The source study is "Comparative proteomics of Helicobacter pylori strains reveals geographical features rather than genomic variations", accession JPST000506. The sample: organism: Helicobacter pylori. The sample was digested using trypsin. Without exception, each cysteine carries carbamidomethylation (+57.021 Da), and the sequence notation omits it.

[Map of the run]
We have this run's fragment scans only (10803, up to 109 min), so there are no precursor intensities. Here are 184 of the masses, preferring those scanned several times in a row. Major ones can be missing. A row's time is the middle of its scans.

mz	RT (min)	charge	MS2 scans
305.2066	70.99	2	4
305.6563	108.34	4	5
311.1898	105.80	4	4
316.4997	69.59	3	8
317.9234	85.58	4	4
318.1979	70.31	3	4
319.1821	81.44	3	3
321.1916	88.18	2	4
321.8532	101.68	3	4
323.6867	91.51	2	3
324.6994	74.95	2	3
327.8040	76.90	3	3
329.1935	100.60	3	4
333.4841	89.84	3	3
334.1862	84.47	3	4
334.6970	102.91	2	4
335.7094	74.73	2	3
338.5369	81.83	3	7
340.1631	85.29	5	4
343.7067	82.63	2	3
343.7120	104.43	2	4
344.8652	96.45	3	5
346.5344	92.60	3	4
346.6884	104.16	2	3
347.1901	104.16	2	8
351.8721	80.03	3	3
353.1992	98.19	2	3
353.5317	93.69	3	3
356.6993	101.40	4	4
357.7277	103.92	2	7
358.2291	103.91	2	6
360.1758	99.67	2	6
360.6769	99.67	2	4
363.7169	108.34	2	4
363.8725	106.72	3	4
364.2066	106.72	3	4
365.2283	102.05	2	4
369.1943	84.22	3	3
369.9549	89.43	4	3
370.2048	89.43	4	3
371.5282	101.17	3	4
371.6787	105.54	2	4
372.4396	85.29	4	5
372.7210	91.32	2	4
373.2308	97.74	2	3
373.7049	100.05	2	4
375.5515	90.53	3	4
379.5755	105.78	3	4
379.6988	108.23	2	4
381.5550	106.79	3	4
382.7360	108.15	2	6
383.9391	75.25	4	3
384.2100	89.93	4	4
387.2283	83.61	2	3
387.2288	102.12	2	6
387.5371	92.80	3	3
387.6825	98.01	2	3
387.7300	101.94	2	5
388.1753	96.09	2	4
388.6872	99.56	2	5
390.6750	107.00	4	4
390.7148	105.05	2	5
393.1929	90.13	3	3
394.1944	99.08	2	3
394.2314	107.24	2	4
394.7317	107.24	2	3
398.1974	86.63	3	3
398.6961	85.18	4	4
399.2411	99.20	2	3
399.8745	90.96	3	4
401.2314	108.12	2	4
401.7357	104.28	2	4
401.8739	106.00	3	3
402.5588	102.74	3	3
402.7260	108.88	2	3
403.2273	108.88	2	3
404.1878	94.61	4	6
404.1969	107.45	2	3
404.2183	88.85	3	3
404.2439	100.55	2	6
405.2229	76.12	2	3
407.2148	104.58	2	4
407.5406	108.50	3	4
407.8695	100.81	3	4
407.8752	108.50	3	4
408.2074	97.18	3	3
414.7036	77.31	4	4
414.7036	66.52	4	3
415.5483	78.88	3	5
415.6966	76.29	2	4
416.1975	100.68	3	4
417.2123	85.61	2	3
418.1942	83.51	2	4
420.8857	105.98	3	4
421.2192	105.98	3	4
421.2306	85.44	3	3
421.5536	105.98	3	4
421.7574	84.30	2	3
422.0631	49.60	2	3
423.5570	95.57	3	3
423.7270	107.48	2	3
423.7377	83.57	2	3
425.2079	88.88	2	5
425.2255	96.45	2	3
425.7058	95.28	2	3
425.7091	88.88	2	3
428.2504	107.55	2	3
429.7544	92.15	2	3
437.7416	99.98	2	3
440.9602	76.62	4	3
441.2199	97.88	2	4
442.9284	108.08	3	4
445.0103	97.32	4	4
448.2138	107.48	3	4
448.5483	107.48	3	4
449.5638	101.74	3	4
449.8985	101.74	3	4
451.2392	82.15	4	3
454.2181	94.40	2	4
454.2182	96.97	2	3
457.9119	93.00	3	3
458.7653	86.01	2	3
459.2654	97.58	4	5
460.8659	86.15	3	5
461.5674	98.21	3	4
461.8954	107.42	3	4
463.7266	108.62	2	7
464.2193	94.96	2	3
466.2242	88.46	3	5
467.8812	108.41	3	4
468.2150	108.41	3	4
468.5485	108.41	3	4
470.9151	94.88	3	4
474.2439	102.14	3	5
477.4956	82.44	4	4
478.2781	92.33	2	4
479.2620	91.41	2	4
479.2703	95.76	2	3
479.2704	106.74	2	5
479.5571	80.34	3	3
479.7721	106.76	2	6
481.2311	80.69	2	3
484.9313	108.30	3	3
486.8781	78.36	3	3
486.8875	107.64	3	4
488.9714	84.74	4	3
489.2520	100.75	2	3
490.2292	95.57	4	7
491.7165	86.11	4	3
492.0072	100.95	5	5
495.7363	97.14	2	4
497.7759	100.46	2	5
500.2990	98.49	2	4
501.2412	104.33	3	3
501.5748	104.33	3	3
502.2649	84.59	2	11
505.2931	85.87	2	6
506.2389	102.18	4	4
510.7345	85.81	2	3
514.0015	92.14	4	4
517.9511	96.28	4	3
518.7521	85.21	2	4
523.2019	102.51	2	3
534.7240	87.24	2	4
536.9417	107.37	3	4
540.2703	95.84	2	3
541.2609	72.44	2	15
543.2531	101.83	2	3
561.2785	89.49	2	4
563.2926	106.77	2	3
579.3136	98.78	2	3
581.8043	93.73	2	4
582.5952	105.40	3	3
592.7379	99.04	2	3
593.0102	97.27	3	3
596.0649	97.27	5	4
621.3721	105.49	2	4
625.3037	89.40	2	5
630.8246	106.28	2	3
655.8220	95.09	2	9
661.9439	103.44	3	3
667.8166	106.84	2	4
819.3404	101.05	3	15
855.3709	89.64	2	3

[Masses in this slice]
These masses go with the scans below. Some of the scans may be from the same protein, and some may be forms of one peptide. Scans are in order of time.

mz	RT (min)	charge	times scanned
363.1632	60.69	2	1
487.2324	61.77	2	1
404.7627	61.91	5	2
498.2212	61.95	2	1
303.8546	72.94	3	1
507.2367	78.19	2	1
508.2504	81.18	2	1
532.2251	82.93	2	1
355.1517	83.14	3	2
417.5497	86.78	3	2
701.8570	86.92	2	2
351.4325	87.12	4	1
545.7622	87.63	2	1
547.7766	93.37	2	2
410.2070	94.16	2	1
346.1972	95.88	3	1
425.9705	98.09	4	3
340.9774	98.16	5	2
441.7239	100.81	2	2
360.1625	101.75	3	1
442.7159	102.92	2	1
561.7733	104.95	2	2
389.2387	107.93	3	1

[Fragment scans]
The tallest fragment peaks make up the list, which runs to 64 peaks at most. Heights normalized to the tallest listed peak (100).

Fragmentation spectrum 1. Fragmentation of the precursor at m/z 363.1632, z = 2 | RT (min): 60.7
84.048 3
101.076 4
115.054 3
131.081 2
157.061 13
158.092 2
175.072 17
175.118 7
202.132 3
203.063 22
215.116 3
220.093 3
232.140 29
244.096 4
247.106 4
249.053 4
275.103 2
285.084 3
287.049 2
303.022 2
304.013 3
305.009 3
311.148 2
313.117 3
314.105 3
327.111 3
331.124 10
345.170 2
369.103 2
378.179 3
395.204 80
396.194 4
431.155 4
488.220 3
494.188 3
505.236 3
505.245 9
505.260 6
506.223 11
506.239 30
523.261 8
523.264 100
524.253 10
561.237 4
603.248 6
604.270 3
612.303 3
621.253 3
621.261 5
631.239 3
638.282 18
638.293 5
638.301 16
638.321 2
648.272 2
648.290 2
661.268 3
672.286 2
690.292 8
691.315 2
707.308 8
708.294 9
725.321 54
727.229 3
Fragment ions: none
Rank 1: no reliable match

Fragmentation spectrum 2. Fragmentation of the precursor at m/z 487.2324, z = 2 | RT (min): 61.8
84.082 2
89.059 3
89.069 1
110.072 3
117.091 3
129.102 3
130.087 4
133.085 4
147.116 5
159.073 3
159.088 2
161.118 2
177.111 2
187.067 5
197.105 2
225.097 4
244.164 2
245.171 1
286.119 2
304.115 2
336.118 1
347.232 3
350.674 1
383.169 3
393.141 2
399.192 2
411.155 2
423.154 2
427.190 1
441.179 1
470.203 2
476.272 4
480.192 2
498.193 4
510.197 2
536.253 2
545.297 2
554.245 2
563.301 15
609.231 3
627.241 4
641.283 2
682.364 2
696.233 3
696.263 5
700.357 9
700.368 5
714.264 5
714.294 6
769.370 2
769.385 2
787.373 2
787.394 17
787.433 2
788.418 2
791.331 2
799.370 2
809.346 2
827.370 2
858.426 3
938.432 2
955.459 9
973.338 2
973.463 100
Fragment ions: 147.116 y1 +K | 347.232 y3 +SL | 476.272 y4 +E | 563.301 y5 +S | 700.368 y6 +H | 787.394 y7 +S | 858.426 y8 +A | 411.155 b4 | 498.193 b5 +S | 627.241 b6 +E | 714.264 b7 +S | 129.102 y1-18 | 130.087 y1-17 | 545.297 y5-18 | 682.364 y6-18 | 769.385 y7-18 | 480.192 b5-18 | 609.231 b6-18 | 696.263 b7-18 | 809.346 b8-18 | 383.169 a4 | 470.203 a5 | 973.463 p | 304.115 internal-SES | 84.082 Imm-K-17 | 110.072 Imm-H
Rank 1: DASHSESLK [confident]

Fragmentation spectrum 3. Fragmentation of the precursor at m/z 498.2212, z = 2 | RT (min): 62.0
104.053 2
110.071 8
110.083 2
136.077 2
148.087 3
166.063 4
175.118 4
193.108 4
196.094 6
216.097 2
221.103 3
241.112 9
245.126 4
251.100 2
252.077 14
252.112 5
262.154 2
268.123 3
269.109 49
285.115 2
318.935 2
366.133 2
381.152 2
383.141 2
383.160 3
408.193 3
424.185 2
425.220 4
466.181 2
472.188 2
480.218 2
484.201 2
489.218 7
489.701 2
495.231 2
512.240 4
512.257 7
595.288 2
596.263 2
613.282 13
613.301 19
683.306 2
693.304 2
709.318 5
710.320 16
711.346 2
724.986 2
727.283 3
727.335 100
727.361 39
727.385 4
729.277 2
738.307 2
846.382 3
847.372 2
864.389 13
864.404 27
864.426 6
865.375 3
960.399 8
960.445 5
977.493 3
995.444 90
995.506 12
Fragment ions: 175.118 y1 +R | 262.154 y2 +S | 425.220 y3 +Y | 512.240 y4 +S | 613.301 y5 +T | 727.335 y6 +N | 864.389 y7 +H | 269.109 b2 +MH | 484.201 b4 +NT | 245.126 y2-17 | 408.193 y3-17 | 495.231 y4-17 | 595.288 y5-18 | 596.263 y5-17 | 709.318 y6-18 | 710.320 y6-17 | 846.382 y7-18 | 847.372 y7-17 | 424.185 y7-17^2 | 251.100 b2-18 | 366.133 b3-17 | 466.181 b4-18 | 241.112 a2 | 489.218 p-18^2 | 489.701 p-17^2 | 995.444 p | 252.112 internal-HN | 104.053 Imm-M | 110.071 Imm-H | 136.077 Imm-Y
Rank 1: MHNTSYSR [confident]

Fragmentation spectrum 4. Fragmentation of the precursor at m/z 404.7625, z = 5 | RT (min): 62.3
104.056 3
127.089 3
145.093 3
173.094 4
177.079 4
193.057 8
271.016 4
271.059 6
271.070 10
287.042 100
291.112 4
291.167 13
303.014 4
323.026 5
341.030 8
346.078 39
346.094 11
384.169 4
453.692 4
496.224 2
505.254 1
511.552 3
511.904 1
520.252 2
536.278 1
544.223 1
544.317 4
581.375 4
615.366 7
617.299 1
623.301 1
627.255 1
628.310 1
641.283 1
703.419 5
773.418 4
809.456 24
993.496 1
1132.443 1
Fragment ions: none
Rank 1: none found

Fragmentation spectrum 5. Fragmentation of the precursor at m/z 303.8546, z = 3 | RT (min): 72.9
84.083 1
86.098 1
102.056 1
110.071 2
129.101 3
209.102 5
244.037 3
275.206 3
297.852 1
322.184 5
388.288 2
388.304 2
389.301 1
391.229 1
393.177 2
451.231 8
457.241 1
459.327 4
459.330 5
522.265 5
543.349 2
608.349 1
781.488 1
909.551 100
Fragment ions: 275.206 y2 +KK | 388.288 y3 +L | 459.330 y4 +A | 209.102 b2 +HA | 322.184 b3 +L | 451.231 b4 +E | 522.265 b5 +A | 129.101 y1-18 | 297.852 p-18^3 | 909.551 p | 86.098 Imm-L/I | 110.071 Imm-H
Rank 1: HALEALKK [confident]

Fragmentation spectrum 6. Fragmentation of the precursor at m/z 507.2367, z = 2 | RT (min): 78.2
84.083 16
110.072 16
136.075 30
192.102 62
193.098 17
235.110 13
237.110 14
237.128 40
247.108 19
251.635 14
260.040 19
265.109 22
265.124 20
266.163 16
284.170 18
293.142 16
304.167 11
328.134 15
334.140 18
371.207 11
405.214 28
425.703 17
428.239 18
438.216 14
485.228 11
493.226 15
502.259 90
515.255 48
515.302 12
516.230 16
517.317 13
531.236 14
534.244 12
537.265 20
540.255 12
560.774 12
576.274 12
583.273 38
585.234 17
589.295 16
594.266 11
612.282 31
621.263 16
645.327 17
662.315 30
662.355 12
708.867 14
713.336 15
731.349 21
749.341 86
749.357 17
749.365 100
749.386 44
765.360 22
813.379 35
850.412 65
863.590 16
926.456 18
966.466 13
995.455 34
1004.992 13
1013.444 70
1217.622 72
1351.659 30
Fragment ions: 284.170 y2 +HK | 371.207 y3 +S | 515.255 y5 +SG | 662.315 y6 +F | 749.357 y7 +S | 850.412 y8 +T | 425.703 y8^2 | 265.124 b2 +YT | 266.163 y2-18 | 731.349 y7-18 | 247.108 b2-18 | 334.140 b3-18 | 237.128 a2 | 110.072 Imm-H | 136.075 Imm-Y
Rank 1: YTSFSGSHK [confident]

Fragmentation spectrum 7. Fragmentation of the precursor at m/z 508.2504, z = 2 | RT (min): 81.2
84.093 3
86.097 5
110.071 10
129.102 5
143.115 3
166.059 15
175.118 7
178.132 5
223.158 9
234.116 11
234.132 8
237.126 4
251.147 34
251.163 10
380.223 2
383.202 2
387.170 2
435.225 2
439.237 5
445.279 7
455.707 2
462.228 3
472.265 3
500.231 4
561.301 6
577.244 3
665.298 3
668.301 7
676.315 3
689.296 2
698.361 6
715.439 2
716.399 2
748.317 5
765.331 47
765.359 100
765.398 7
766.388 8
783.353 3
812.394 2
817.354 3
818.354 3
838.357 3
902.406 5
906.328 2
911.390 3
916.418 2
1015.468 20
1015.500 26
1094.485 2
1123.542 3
Fragment ions: 175.118 y1 +R | 439.237 y3 +TY | 668.301 y5 +ND | 765.359 y6 +P | 902.406 y7 +H | 251.147 b2 +IH | 748.317 y6-17 | 223.158 a2 | 1015.500 p | 86.097 Imm-L/I | 110.071 Imm-H
Rank 1: IHPNDTYR [confident]

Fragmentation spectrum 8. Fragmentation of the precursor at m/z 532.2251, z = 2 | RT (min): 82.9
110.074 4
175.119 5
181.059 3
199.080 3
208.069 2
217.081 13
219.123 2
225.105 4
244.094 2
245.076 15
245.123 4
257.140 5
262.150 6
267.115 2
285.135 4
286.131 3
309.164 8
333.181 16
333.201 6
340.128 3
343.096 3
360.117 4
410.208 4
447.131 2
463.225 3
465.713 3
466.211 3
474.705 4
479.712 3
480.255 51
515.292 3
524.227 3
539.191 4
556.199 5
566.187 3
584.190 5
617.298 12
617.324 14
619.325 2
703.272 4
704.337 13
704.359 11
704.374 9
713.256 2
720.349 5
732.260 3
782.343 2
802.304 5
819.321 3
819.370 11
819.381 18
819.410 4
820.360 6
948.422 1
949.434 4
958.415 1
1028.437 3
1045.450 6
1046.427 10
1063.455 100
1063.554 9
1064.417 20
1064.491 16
Fragment ions: 175.119 y1 +R | 262.150 y2 +S | 480.255 y4 +FA | 617.324 y5 +H | 309.164 y5^2 | 704.337 y6 +S | 819.370 y7 +D | 948.422 y8 +E | 474.705 y8^2 | 245.076 b2 +DE | 447.131 b4 +DS | 584.190 b5 +H | 802.304 b7 +FA | 245.123 y2-17 | 463.225 y4-17 | 465.713 y8-18^2 | 566.187 b5-18 | 713.256 b6-18 | 217.081 a2 | 556.199 a5 | 466.211 y8-18^2 M+1
Rank 1: DEDSHFASR [confident]

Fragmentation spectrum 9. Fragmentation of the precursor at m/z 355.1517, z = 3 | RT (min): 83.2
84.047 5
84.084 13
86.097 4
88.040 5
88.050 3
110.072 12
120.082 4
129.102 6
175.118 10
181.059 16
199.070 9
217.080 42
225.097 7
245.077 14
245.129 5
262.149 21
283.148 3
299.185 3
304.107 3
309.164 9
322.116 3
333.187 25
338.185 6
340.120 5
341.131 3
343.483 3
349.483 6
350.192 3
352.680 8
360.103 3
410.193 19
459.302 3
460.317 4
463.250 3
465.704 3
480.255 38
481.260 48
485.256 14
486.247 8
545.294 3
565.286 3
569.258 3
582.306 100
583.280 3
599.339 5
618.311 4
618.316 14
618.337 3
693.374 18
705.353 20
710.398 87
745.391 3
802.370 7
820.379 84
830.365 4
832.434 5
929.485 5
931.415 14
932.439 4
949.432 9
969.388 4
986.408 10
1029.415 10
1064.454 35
Same neutral mass as scan 8, at another charge and at about the same time. The peaks in common include that scan's b2, y1, y2, y4 and y5^2.
Fragment ions: 175.118 y1 +R | 262.149 y2 +S | 333.187 y3 +A | 480.255 y4 +F | 309.164 y5^2 +H | 352.680 y6^2 +S | 410.193 y7^2 +D | 245.077 b2 +DE | 360.103 b3 +D | 245.129 y2-17 | 465.704 y8-18^2 | 88.040 a1 | 217.080 a2 | 349.483 p-17^3 | 110.072 Imm-H | 120.082 Imm-F
Rank 1: DEDSHFASR [confident]

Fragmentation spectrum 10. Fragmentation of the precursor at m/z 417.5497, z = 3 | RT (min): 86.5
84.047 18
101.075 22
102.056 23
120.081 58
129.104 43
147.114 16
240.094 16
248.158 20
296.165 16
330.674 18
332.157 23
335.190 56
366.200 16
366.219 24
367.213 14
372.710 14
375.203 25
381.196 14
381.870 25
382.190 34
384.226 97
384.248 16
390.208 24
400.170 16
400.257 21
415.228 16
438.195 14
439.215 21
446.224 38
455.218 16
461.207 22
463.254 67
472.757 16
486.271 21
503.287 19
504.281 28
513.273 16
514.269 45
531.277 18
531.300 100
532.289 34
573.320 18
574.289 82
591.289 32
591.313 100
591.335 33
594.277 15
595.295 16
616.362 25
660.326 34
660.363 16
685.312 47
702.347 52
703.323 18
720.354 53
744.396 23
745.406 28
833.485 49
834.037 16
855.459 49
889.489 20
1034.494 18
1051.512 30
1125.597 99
Fragment ions: 147.114 y1 +K | 248.158 y2 +T | 335.190 y3 +S | 463.254 y4 +Q | 591.313 y5 +Q | 296.165 y5^2 | 720.354 y6 +E | 1051.512 y9 +PSF | 384.226 b4 | 531.300 b5 +F | 330.674 b6^2 +E | 129.104 y1-18 | 446.224 y4-17 | 574.289 y5-17 | 702.347 y6-18 | 703.323 y6-17 | 1034.494 y9-17 | 366.219 b4-18 | 514.269 b5-17 | 461.207 internal-PSFE | 102.056 Imm-E | 120.081 Imm-F
Rank 1: KAPSFEQQSTK [confident]

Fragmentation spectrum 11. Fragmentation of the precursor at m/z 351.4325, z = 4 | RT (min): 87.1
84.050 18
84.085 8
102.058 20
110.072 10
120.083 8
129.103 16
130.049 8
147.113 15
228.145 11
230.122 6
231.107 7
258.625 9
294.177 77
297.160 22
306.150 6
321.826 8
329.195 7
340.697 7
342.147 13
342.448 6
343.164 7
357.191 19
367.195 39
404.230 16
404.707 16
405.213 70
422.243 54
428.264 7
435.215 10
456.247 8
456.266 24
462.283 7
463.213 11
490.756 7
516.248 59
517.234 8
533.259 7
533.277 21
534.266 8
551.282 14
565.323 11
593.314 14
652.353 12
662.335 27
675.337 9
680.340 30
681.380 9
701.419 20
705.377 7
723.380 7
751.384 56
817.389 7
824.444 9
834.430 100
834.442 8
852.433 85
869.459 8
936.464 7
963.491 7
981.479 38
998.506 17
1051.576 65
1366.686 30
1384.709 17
Fragment ions: 147.113 y1 +K | 294.177 y2 +F | 422.243 y3 +Q | 551.282 y4 +E | 723.380 y6 +AT | 228.145 b2 +RA | 357.191 b3 +E | 593.314 b5 +VH | 297.160 b5^2 | 680.340 b6 +S | 751.384 b7 +A | 852.433 b8 +T | 981.479 b9 +E | 129.103 y1-18 | 404.230 y3-18 | 405.213 y3-17 | 533.277 y4-18 | 534.266 y4-17 | 662.335 b6-18 | 367.195 b7-18^2 | 834.430 b8-18 | 329.195 a3 | 565.323 a5 | 652.353 a6 | 110.072 Imm-H | 120.083 Imm-F
Rank 1: RAEVHSATEQFK [confident]

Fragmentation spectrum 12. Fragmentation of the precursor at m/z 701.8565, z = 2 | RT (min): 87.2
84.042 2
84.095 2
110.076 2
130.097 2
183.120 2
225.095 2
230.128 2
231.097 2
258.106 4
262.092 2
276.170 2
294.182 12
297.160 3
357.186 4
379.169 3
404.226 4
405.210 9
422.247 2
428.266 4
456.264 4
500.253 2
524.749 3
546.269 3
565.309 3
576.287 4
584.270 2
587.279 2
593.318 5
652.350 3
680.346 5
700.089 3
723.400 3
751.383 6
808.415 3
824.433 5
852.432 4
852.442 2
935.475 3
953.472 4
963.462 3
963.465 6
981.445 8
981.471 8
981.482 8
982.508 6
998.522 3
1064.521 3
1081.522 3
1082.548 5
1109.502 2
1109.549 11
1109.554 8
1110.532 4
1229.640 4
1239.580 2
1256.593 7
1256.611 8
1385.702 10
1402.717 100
The same neutral mass as scan 11, at another charge and at about the same time. Recurring here: scan 11's b3, b5, b6, b7, b8, b9, y2 and y3.
Fragment ions: 294.182 y2 +FK | 422.247 y3 +Q | 357.186 b3 +RAE | 456.264 b4 +V | 593.318 b5 +H | 680.346 b6 +S | 751.383 b7 +A | 852.432 b8 +T | 981.471 b9 +E | 1109.549 b10 +Q | 1256.593 b11 +F | 276.170 y2-18 | 405.210 y3-17 | 576.287 b5-17 | 963.465 b9-18 | 546.269 b10-18^2 | 1239.580 b11-17 | 652.350 a6 | 824.433 a8
Rank 1: RAEVHSATEQFK [confident]

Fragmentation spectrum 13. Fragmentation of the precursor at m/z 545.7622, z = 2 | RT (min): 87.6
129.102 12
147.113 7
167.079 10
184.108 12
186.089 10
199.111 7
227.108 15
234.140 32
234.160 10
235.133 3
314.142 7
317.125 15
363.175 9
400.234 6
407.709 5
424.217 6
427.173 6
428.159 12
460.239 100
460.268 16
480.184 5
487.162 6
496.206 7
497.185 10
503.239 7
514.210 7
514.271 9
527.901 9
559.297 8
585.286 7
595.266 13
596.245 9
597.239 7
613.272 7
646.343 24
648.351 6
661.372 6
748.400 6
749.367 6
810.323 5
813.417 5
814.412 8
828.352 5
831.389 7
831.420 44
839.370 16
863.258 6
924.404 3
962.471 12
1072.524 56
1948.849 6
Fragment ions: 147.113 y1 +K | 234.140 y2 +S | 460.239 y4 +PE | 646.343 y6 +SV | 831.420 y8 +GQ | 962.471 y9 +M | 317.125 b3 +QMG | 129.102 y1-18 | 813.417 y8-18 | 427.173 b4-18 | 428.159 b4-17 | 514.210 b5-18 | 613.272 b6-18 | 839.370 b8-18 | 186.089 internal-GQ
Rank 1: QMGQSVPESK [confident]

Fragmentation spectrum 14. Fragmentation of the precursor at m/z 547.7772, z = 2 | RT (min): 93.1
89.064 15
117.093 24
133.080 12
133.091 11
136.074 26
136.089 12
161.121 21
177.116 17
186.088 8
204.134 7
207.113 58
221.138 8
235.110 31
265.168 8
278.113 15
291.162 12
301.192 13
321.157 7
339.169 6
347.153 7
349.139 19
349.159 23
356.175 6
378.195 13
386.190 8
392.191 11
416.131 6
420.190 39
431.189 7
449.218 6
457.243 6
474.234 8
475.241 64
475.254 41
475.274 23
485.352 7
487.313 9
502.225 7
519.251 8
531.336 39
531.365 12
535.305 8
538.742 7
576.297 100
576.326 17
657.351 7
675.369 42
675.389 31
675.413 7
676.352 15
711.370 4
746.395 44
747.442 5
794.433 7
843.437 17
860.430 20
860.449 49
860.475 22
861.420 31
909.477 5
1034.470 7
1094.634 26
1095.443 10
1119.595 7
Fragment ions: 204.134 y2 +GK | 291.162 y3 +S | 378.195 y4 +S | 475.254 y5 +P | 576.297 y6 +T | 675.369 y7 +V | 746.395 y8 +A | 860.449 y9 +N | 235.110 b2 +AY | 420.190 b4 +NA | 519.251 b5 +V | 457.243 y5-18 | 657.351 y7-18 | 843.437 y9-17 | 502.225 b5-17 | 207.113 a2 | 321.157 a3 | 392.191 a4 | 186.088 internal-NA | 278.113 internal-YN | 136.074 Imm-Y
Rank 1: AYNAVTPSSGK [confident]

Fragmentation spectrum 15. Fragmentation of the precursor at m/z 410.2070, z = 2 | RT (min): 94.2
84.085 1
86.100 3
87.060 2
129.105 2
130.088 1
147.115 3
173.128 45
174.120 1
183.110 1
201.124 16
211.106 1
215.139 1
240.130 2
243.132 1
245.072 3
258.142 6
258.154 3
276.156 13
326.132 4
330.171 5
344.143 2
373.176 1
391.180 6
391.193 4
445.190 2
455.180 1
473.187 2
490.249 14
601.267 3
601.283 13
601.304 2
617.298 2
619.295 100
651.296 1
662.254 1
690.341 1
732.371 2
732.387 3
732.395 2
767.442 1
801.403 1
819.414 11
Fragment ions: 147.115 y1 +K | 276.156 y2 +E | 391.180 y3 +D | 490.249 y4 +V | 619.295 y5 +E | 732.371 y6 +L | 201.124 b2 +SL | 330.171 b3 +E | 130.088 y1-17 | 258.142 y2-18 | 373.176 y3-18 | 601.283 y5-18 | 183.110 b2-18 | 173.128 a2 | 819.414 p | 473.187 internal-EVDE
Rank 1: SLEVDEK [confident]

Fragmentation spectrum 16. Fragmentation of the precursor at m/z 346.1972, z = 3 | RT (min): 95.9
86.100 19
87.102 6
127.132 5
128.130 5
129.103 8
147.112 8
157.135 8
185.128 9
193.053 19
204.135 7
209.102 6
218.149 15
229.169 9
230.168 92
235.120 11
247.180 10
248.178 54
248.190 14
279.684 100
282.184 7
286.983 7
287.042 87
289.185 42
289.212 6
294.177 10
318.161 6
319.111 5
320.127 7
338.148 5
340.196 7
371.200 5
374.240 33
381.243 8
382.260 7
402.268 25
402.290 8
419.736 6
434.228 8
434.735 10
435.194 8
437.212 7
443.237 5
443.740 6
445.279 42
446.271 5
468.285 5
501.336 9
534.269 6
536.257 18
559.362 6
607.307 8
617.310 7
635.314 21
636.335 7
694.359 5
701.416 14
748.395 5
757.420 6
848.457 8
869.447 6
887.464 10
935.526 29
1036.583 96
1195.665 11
Fragment ions: 147.112 y1 +K | 218.149 y2 +A | 289.185 y3 +A | 402.268 y4 +L | 501.336 y5 +V | 701.416 y7 +AE | 419.736 y8^2 +H | 935.526 y9 +P | 635.314 b6 | 318.161 b6^2 | 748.395 b7 +L | 129.103 y1-18 | 340.196 p-18^3
Rank 1: TPHAEVLAAK [confident]

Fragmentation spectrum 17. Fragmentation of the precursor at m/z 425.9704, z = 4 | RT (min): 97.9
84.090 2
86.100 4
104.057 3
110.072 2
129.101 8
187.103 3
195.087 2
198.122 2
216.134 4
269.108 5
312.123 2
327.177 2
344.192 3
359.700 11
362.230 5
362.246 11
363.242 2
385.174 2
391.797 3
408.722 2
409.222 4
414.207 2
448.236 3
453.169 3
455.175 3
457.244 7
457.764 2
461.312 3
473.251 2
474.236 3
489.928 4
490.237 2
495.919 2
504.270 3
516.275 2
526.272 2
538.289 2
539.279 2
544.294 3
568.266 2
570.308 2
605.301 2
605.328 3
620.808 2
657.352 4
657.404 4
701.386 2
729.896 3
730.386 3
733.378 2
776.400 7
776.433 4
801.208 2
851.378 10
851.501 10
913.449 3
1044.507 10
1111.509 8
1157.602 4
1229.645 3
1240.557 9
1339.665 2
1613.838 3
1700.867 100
Fragment ions: 362.246 y3 +SKK | 461.312 y4 +V | 776.400 y7 +ADE | 457.244 y8^2 +H | 1044.507 y9 +M | 1157.602 y10 +L | 495.919 y13^3 +QEA | 1613.838 y14 +K | 216.134 b2 +SK | 344.192 b3 +Q | 657.352 b6 +EAL | 1111.509 b10 | 1240.557 b11 +E | 129.101 y1-18 | 448.236 y8-18^2 | 570.308 y10-18^2 | 1339.665 y12-18 | 198.122 b2-18 | 526.272 b5-18 | 490.237 b9-17^2 | 1700.867 p | 453.169 internal-HADE | 110.072 Imm-H
Rank 1: SKQEALMHADEVSKK [confident]

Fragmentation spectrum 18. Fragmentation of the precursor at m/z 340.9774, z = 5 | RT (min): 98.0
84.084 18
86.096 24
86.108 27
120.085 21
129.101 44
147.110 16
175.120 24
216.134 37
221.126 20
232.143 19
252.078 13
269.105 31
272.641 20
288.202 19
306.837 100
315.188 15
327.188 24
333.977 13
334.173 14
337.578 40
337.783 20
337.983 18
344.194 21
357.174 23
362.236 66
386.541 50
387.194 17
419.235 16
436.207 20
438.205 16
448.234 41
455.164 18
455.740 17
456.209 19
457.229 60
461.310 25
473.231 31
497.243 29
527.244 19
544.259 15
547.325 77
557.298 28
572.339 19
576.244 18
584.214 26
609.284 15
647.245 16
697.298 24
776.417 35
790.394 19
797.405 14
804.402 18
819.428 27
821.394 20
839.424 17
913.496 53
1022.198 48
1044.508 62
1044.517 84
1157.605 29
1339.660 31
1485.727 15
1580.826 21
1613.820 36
The same neutral mass as scan 17, in a different charge state and at about the same time. The peaks in common include that scan's b2, b3, y3, y4, y7, y9, y10 and y14.
Fragment ions: 362.236 y3 +SKK | 461.310 y4 +V | 776.417 y7 +ADE | 1044.517 y9 +MH | 1157.605 y10 +L | 386.541 y10^3 | 1485.727 y13 +QEA | 1613.820 y14 +K | 216.134 b2 +SK | 344.194 b3 +Q | 473.231 b4 +E | 272.641 b5^2 +A | 129.101 y1-18 | 572.339 y5-18 | 448.234 y8-18^2 | 1339.660 y12-18 | 456.209 b4-17 | 527.244 b5-17 | 337.578 p-17^5 | 86.096 Imm-L/I
Rank 1: SKQEALMHADEVSKK [confident]

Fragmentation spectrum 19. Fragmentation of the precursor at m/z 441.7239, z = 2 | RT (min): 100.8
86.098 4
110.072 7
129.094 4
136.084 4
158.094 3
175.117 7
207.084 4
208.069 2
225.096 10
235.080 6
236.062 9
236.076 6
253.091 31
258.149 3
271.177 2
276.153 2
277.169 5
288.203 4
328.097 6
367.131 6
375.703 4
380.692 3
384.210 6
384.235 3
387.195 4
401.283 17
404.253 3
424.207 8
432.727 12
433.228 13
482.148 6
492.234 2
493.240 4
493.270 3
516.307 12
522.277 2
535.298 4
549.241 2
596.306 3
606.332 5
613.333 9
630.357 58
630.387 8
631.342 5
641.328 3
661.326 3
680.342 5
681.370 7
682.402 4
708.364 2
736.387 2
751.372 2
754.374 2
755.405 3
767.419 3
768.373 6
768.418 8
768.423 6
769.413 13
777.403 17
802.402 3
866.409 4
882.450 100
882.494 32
Fragment ions: 175.117 y1 +R | 288.203 y2 +L | 401.283 y3 +I | 516.307 y4 +D | 630.357 y5 +N | 767.419 y6 +H | 384.210 y6^2 | 253.091 b2 +DH | 367.131 b3 +N | 158.094 y1-17 | 271.177 y2-17 | 613.333 y5-17 | 375.703 y6-17^2 | 235.080 b2-18 | 225.096 a2 | 432.727 p-18^2 | 86.098 Imm-L/I | 110.072 Imm-H | 433.228 p-18^2 M+1
Rank 1: DHNDILR [confident]

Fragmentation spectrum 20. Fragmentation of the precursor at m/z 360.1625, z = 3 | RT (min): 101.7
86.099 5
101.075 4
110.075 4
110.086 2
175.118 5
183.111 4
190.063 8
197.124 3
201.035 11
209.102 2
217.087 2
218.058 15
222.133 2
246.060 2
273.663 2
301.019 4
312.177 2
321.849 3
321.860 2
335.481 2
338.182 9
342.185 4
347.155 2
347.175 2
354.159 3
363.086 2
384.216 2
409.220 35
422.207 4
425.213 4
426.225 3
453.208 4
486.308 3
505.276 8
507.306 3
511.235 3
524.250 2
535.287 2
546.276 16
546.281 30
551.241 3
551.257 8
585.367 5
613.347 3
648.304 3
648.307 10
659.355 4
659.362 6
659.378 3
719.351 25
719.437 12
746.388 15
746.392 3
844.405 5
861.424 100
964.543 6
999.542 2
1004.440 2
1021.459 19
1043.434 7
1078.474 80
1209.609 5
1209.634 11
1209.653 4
Fragment ions: 175.118 y1 +R | 338.182 y2 +Y | 409.220 y3 +A | 546.276 y4 +H | 659.362 y5 +L | 746.392 y6 +S | 861.424 y7 +D | 1021.459 y8 +C | 511.235 y8^2 | 218.058 b2 +GC | 844.405 y7-17 | 422.207 y7-18^2 | 1004.440 y8-17 | 190.063 a2 | 354.159 p-18^3 | 1078.474 p | 209.102 internal-HA | 453.208 internal-DSLH | 86.099 Imm-L/I
Rank 1: GCDSLHAYR [confident]

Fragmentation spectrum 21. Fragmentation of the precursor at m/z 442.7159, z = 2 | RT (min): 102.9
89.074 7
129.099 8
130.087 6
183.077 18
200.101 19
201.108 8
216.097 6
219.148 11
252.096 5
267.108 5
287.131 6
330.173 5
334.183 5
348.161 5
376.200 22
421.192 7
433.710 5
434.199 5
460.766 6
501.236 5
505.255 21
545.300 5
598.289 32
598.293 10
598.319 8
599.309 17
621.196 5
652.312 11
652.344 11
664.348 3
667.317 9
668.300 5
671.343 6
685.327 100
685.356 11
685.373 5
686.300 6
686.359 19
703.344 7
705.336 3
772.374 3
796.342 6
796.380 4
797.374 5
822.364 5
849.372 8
Fragment ions: 501.236 y3 +YYR | 598.293 y4 +P | 685.327 y5 +S | 200.101 b2 +AQ | 287.131 b3 +S | 667.317 y5-18 | 668.300 y5-17 | 796.342 y6-17 | 183.077 b2-17 | 433.710 p-18^2 | 434.199 p-17^2
Rank 1: AQSPYYR [leaning]

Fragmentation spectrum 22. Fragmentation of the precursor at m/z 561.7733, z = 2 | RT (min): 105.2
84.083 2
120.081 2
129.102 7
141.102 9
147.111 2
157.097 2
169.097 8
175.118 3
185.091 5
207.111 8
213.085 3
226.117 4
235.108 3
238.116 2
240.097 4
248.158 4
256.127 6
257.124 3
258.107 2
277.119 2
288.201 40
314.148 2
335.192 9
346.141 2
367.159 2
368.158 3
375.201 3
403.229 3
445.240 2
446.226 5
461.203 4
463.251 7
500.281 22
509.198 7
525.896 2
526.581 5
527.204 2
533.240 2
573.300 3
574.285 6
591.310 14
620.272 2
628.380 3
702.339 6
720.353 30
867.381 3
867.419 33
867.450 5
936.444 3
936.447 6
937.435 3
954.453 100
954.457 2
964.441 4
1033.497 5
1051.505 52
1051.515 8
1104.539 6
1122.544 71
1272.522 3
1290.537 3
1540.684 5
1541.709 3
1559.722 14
Compared with scan 10, this peptide measures about 128.10 Da lighter. Recurring here: that scan's y1, y2, y3, y4, y5, y6 and y9. Shifted by that mass: scan 10's b4 to 256.127 (b3 here).
Fragment ions: 147.111 y1 +K | 248.158 y2 +T | 335.192 y3 +S | 463.251 y4 +Q | 591.310 y5 +Q | 720.353 y6 +E | 867.419 y7 +F | 954.453 y8 +S | 1051.505 y9 +P | 169.097 b2 +AP | 256.127 b3 +S | 129.102 y1-18 | 445.240 y4-18 | 446.226 y4-17 | 573.300 y5-18 | 574.285 y5-17 | 702.339 y6-18 | 936.444 y8-18 | 937.435 y8-17 | 1033.497 y9-18 | 238.116 b3-18 | 141.102 a2 | 1122.544 p | 157.097 internal-PS-28 | 185.091 internal-PS | 207.111 internal-SF-28 | 235.108 internal-SF | 240.097 internal-EQ-18 | 257.124 internal-QQ | 258.107 internal-EQ | 277.119 internal-FE | 461.203 internal-PSFE | 120.081 Imm-F
Rank 1: APSFEQQSTK [confident]

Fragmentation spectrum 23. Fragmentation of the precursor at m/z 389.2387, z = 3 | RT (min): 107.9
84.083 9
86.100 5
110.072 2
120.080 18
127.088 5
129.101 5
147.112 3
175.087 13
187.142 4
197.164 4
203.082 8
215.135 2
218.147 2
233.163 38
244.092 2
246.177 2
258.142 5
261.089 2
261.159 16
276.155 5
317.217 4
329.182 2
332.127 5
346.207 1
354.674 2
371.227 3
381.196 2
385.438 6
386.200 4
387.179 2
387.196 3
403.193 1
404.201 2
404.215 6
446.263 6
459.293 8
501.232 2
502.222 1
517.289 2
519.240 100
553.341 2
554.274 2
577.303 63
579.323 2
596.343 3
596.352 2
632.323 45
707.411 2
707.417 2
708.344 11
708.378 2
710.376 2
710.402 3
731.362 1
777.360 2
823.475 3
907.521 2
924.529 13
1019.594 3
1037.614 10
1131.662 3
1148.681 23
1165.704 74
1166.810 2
Fragment ions: 147.112 y1 +K | 218.147 y2 +A | 346.207 y3 +Q | 459.293 y4 +L | 596.352 y5 +H | 710.402 y6 +N | 823.475 y7 +L | 924.529 y8 +T | 1037.614 y9 +I | 707.417 b6 | 1019.594 b9 +LQA | 129.101 y1-18 | 329.182 y3-17 | 579.323 y5-17 | 553.341 b5-17 | 1165.704 p | 110.072 Imm-H
Rank 1: KITLNHLQAK [fairly confident]

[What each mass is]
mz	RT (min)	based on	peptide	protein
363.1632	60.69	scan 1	unassigned	-
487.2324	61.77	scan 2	DASHSESLK	htpG
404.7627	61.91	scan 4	unassigned	-
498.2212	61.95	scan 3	MHNTSYSR	rplT
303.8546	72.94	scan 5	HALEALKK	2-oxoglutarate-acceptor oxidoreductase subunitOorC (A0AAD1DCR5)
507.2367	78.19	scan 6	YTSFSGSHK	lpxC
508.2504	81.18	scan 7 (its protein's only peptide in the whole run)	IHPNDTYR	miaA (rests on one peptide)
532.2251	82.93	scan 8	DEDSHFASR	htpG
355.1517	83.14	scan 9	DEDSHFASR	htpG
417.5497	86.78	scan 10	KAPSFEQQSTK	atpD
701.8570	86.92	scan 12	RAEVHSATEQFK	nuoI
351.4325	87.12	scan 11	RAEVHSATEQFK	nuoI
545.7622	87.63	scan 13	QMGQSVPESK	htpG
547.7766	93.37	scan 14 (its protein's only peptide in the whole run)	AYNAVTPSSGK	rho (rests on one peptide)
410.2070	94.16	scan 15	SLEVDEK	Uncharacterized protein (A0A0B2EVQ1)
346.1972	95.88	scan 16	TPHAEVLAAK	Bifunctional diaminohydroxyphosphoribosylaminopyrimidine deaminase/5-amino-6-(5-phosphoribosylamino)uracil reductase (A0ABD6HHX0)
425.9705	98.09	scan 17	SKQEALMHADEVSKK	SPOR domain-containing protein (A0A7K1NY59)
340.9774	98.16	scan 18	SKQEALMHADEVSKK	SPOR domain-containing protein (A0A7K1NY59)
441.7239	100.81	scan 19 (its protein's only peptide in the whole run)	DHNDILR	Arginine decarboxylase (A0ABD4B6K2) (rests on one peptide)
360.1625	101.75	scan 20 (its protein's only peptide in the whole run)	GCDSLHAYR	Anthranilate synthase component 1 (A0A4Y4XKW8) (rests on one peptide)
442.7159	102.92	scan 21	AQSPYYR (uncertain)	Dentin sialophosphopreproprotein (A0A2T6VMQ7), if the peptide is right
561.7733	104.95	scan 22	APSFEQQSTK	atpD
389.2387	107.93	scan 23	KITLNHLQAK	panB

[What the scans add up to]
- Scans 2, 8, 9 and 13: 3 peptides of Chaperone protein HtpG (htpG, P56116). These scans cover residues 179-187, 483-491 and 551-560 of its 621 residues.
- Scans 10 and 22: 2 peptides of ATP synthase subunit beta (atpD, Q9ZK81). These scans cover residues 118-128 of its 469 residues.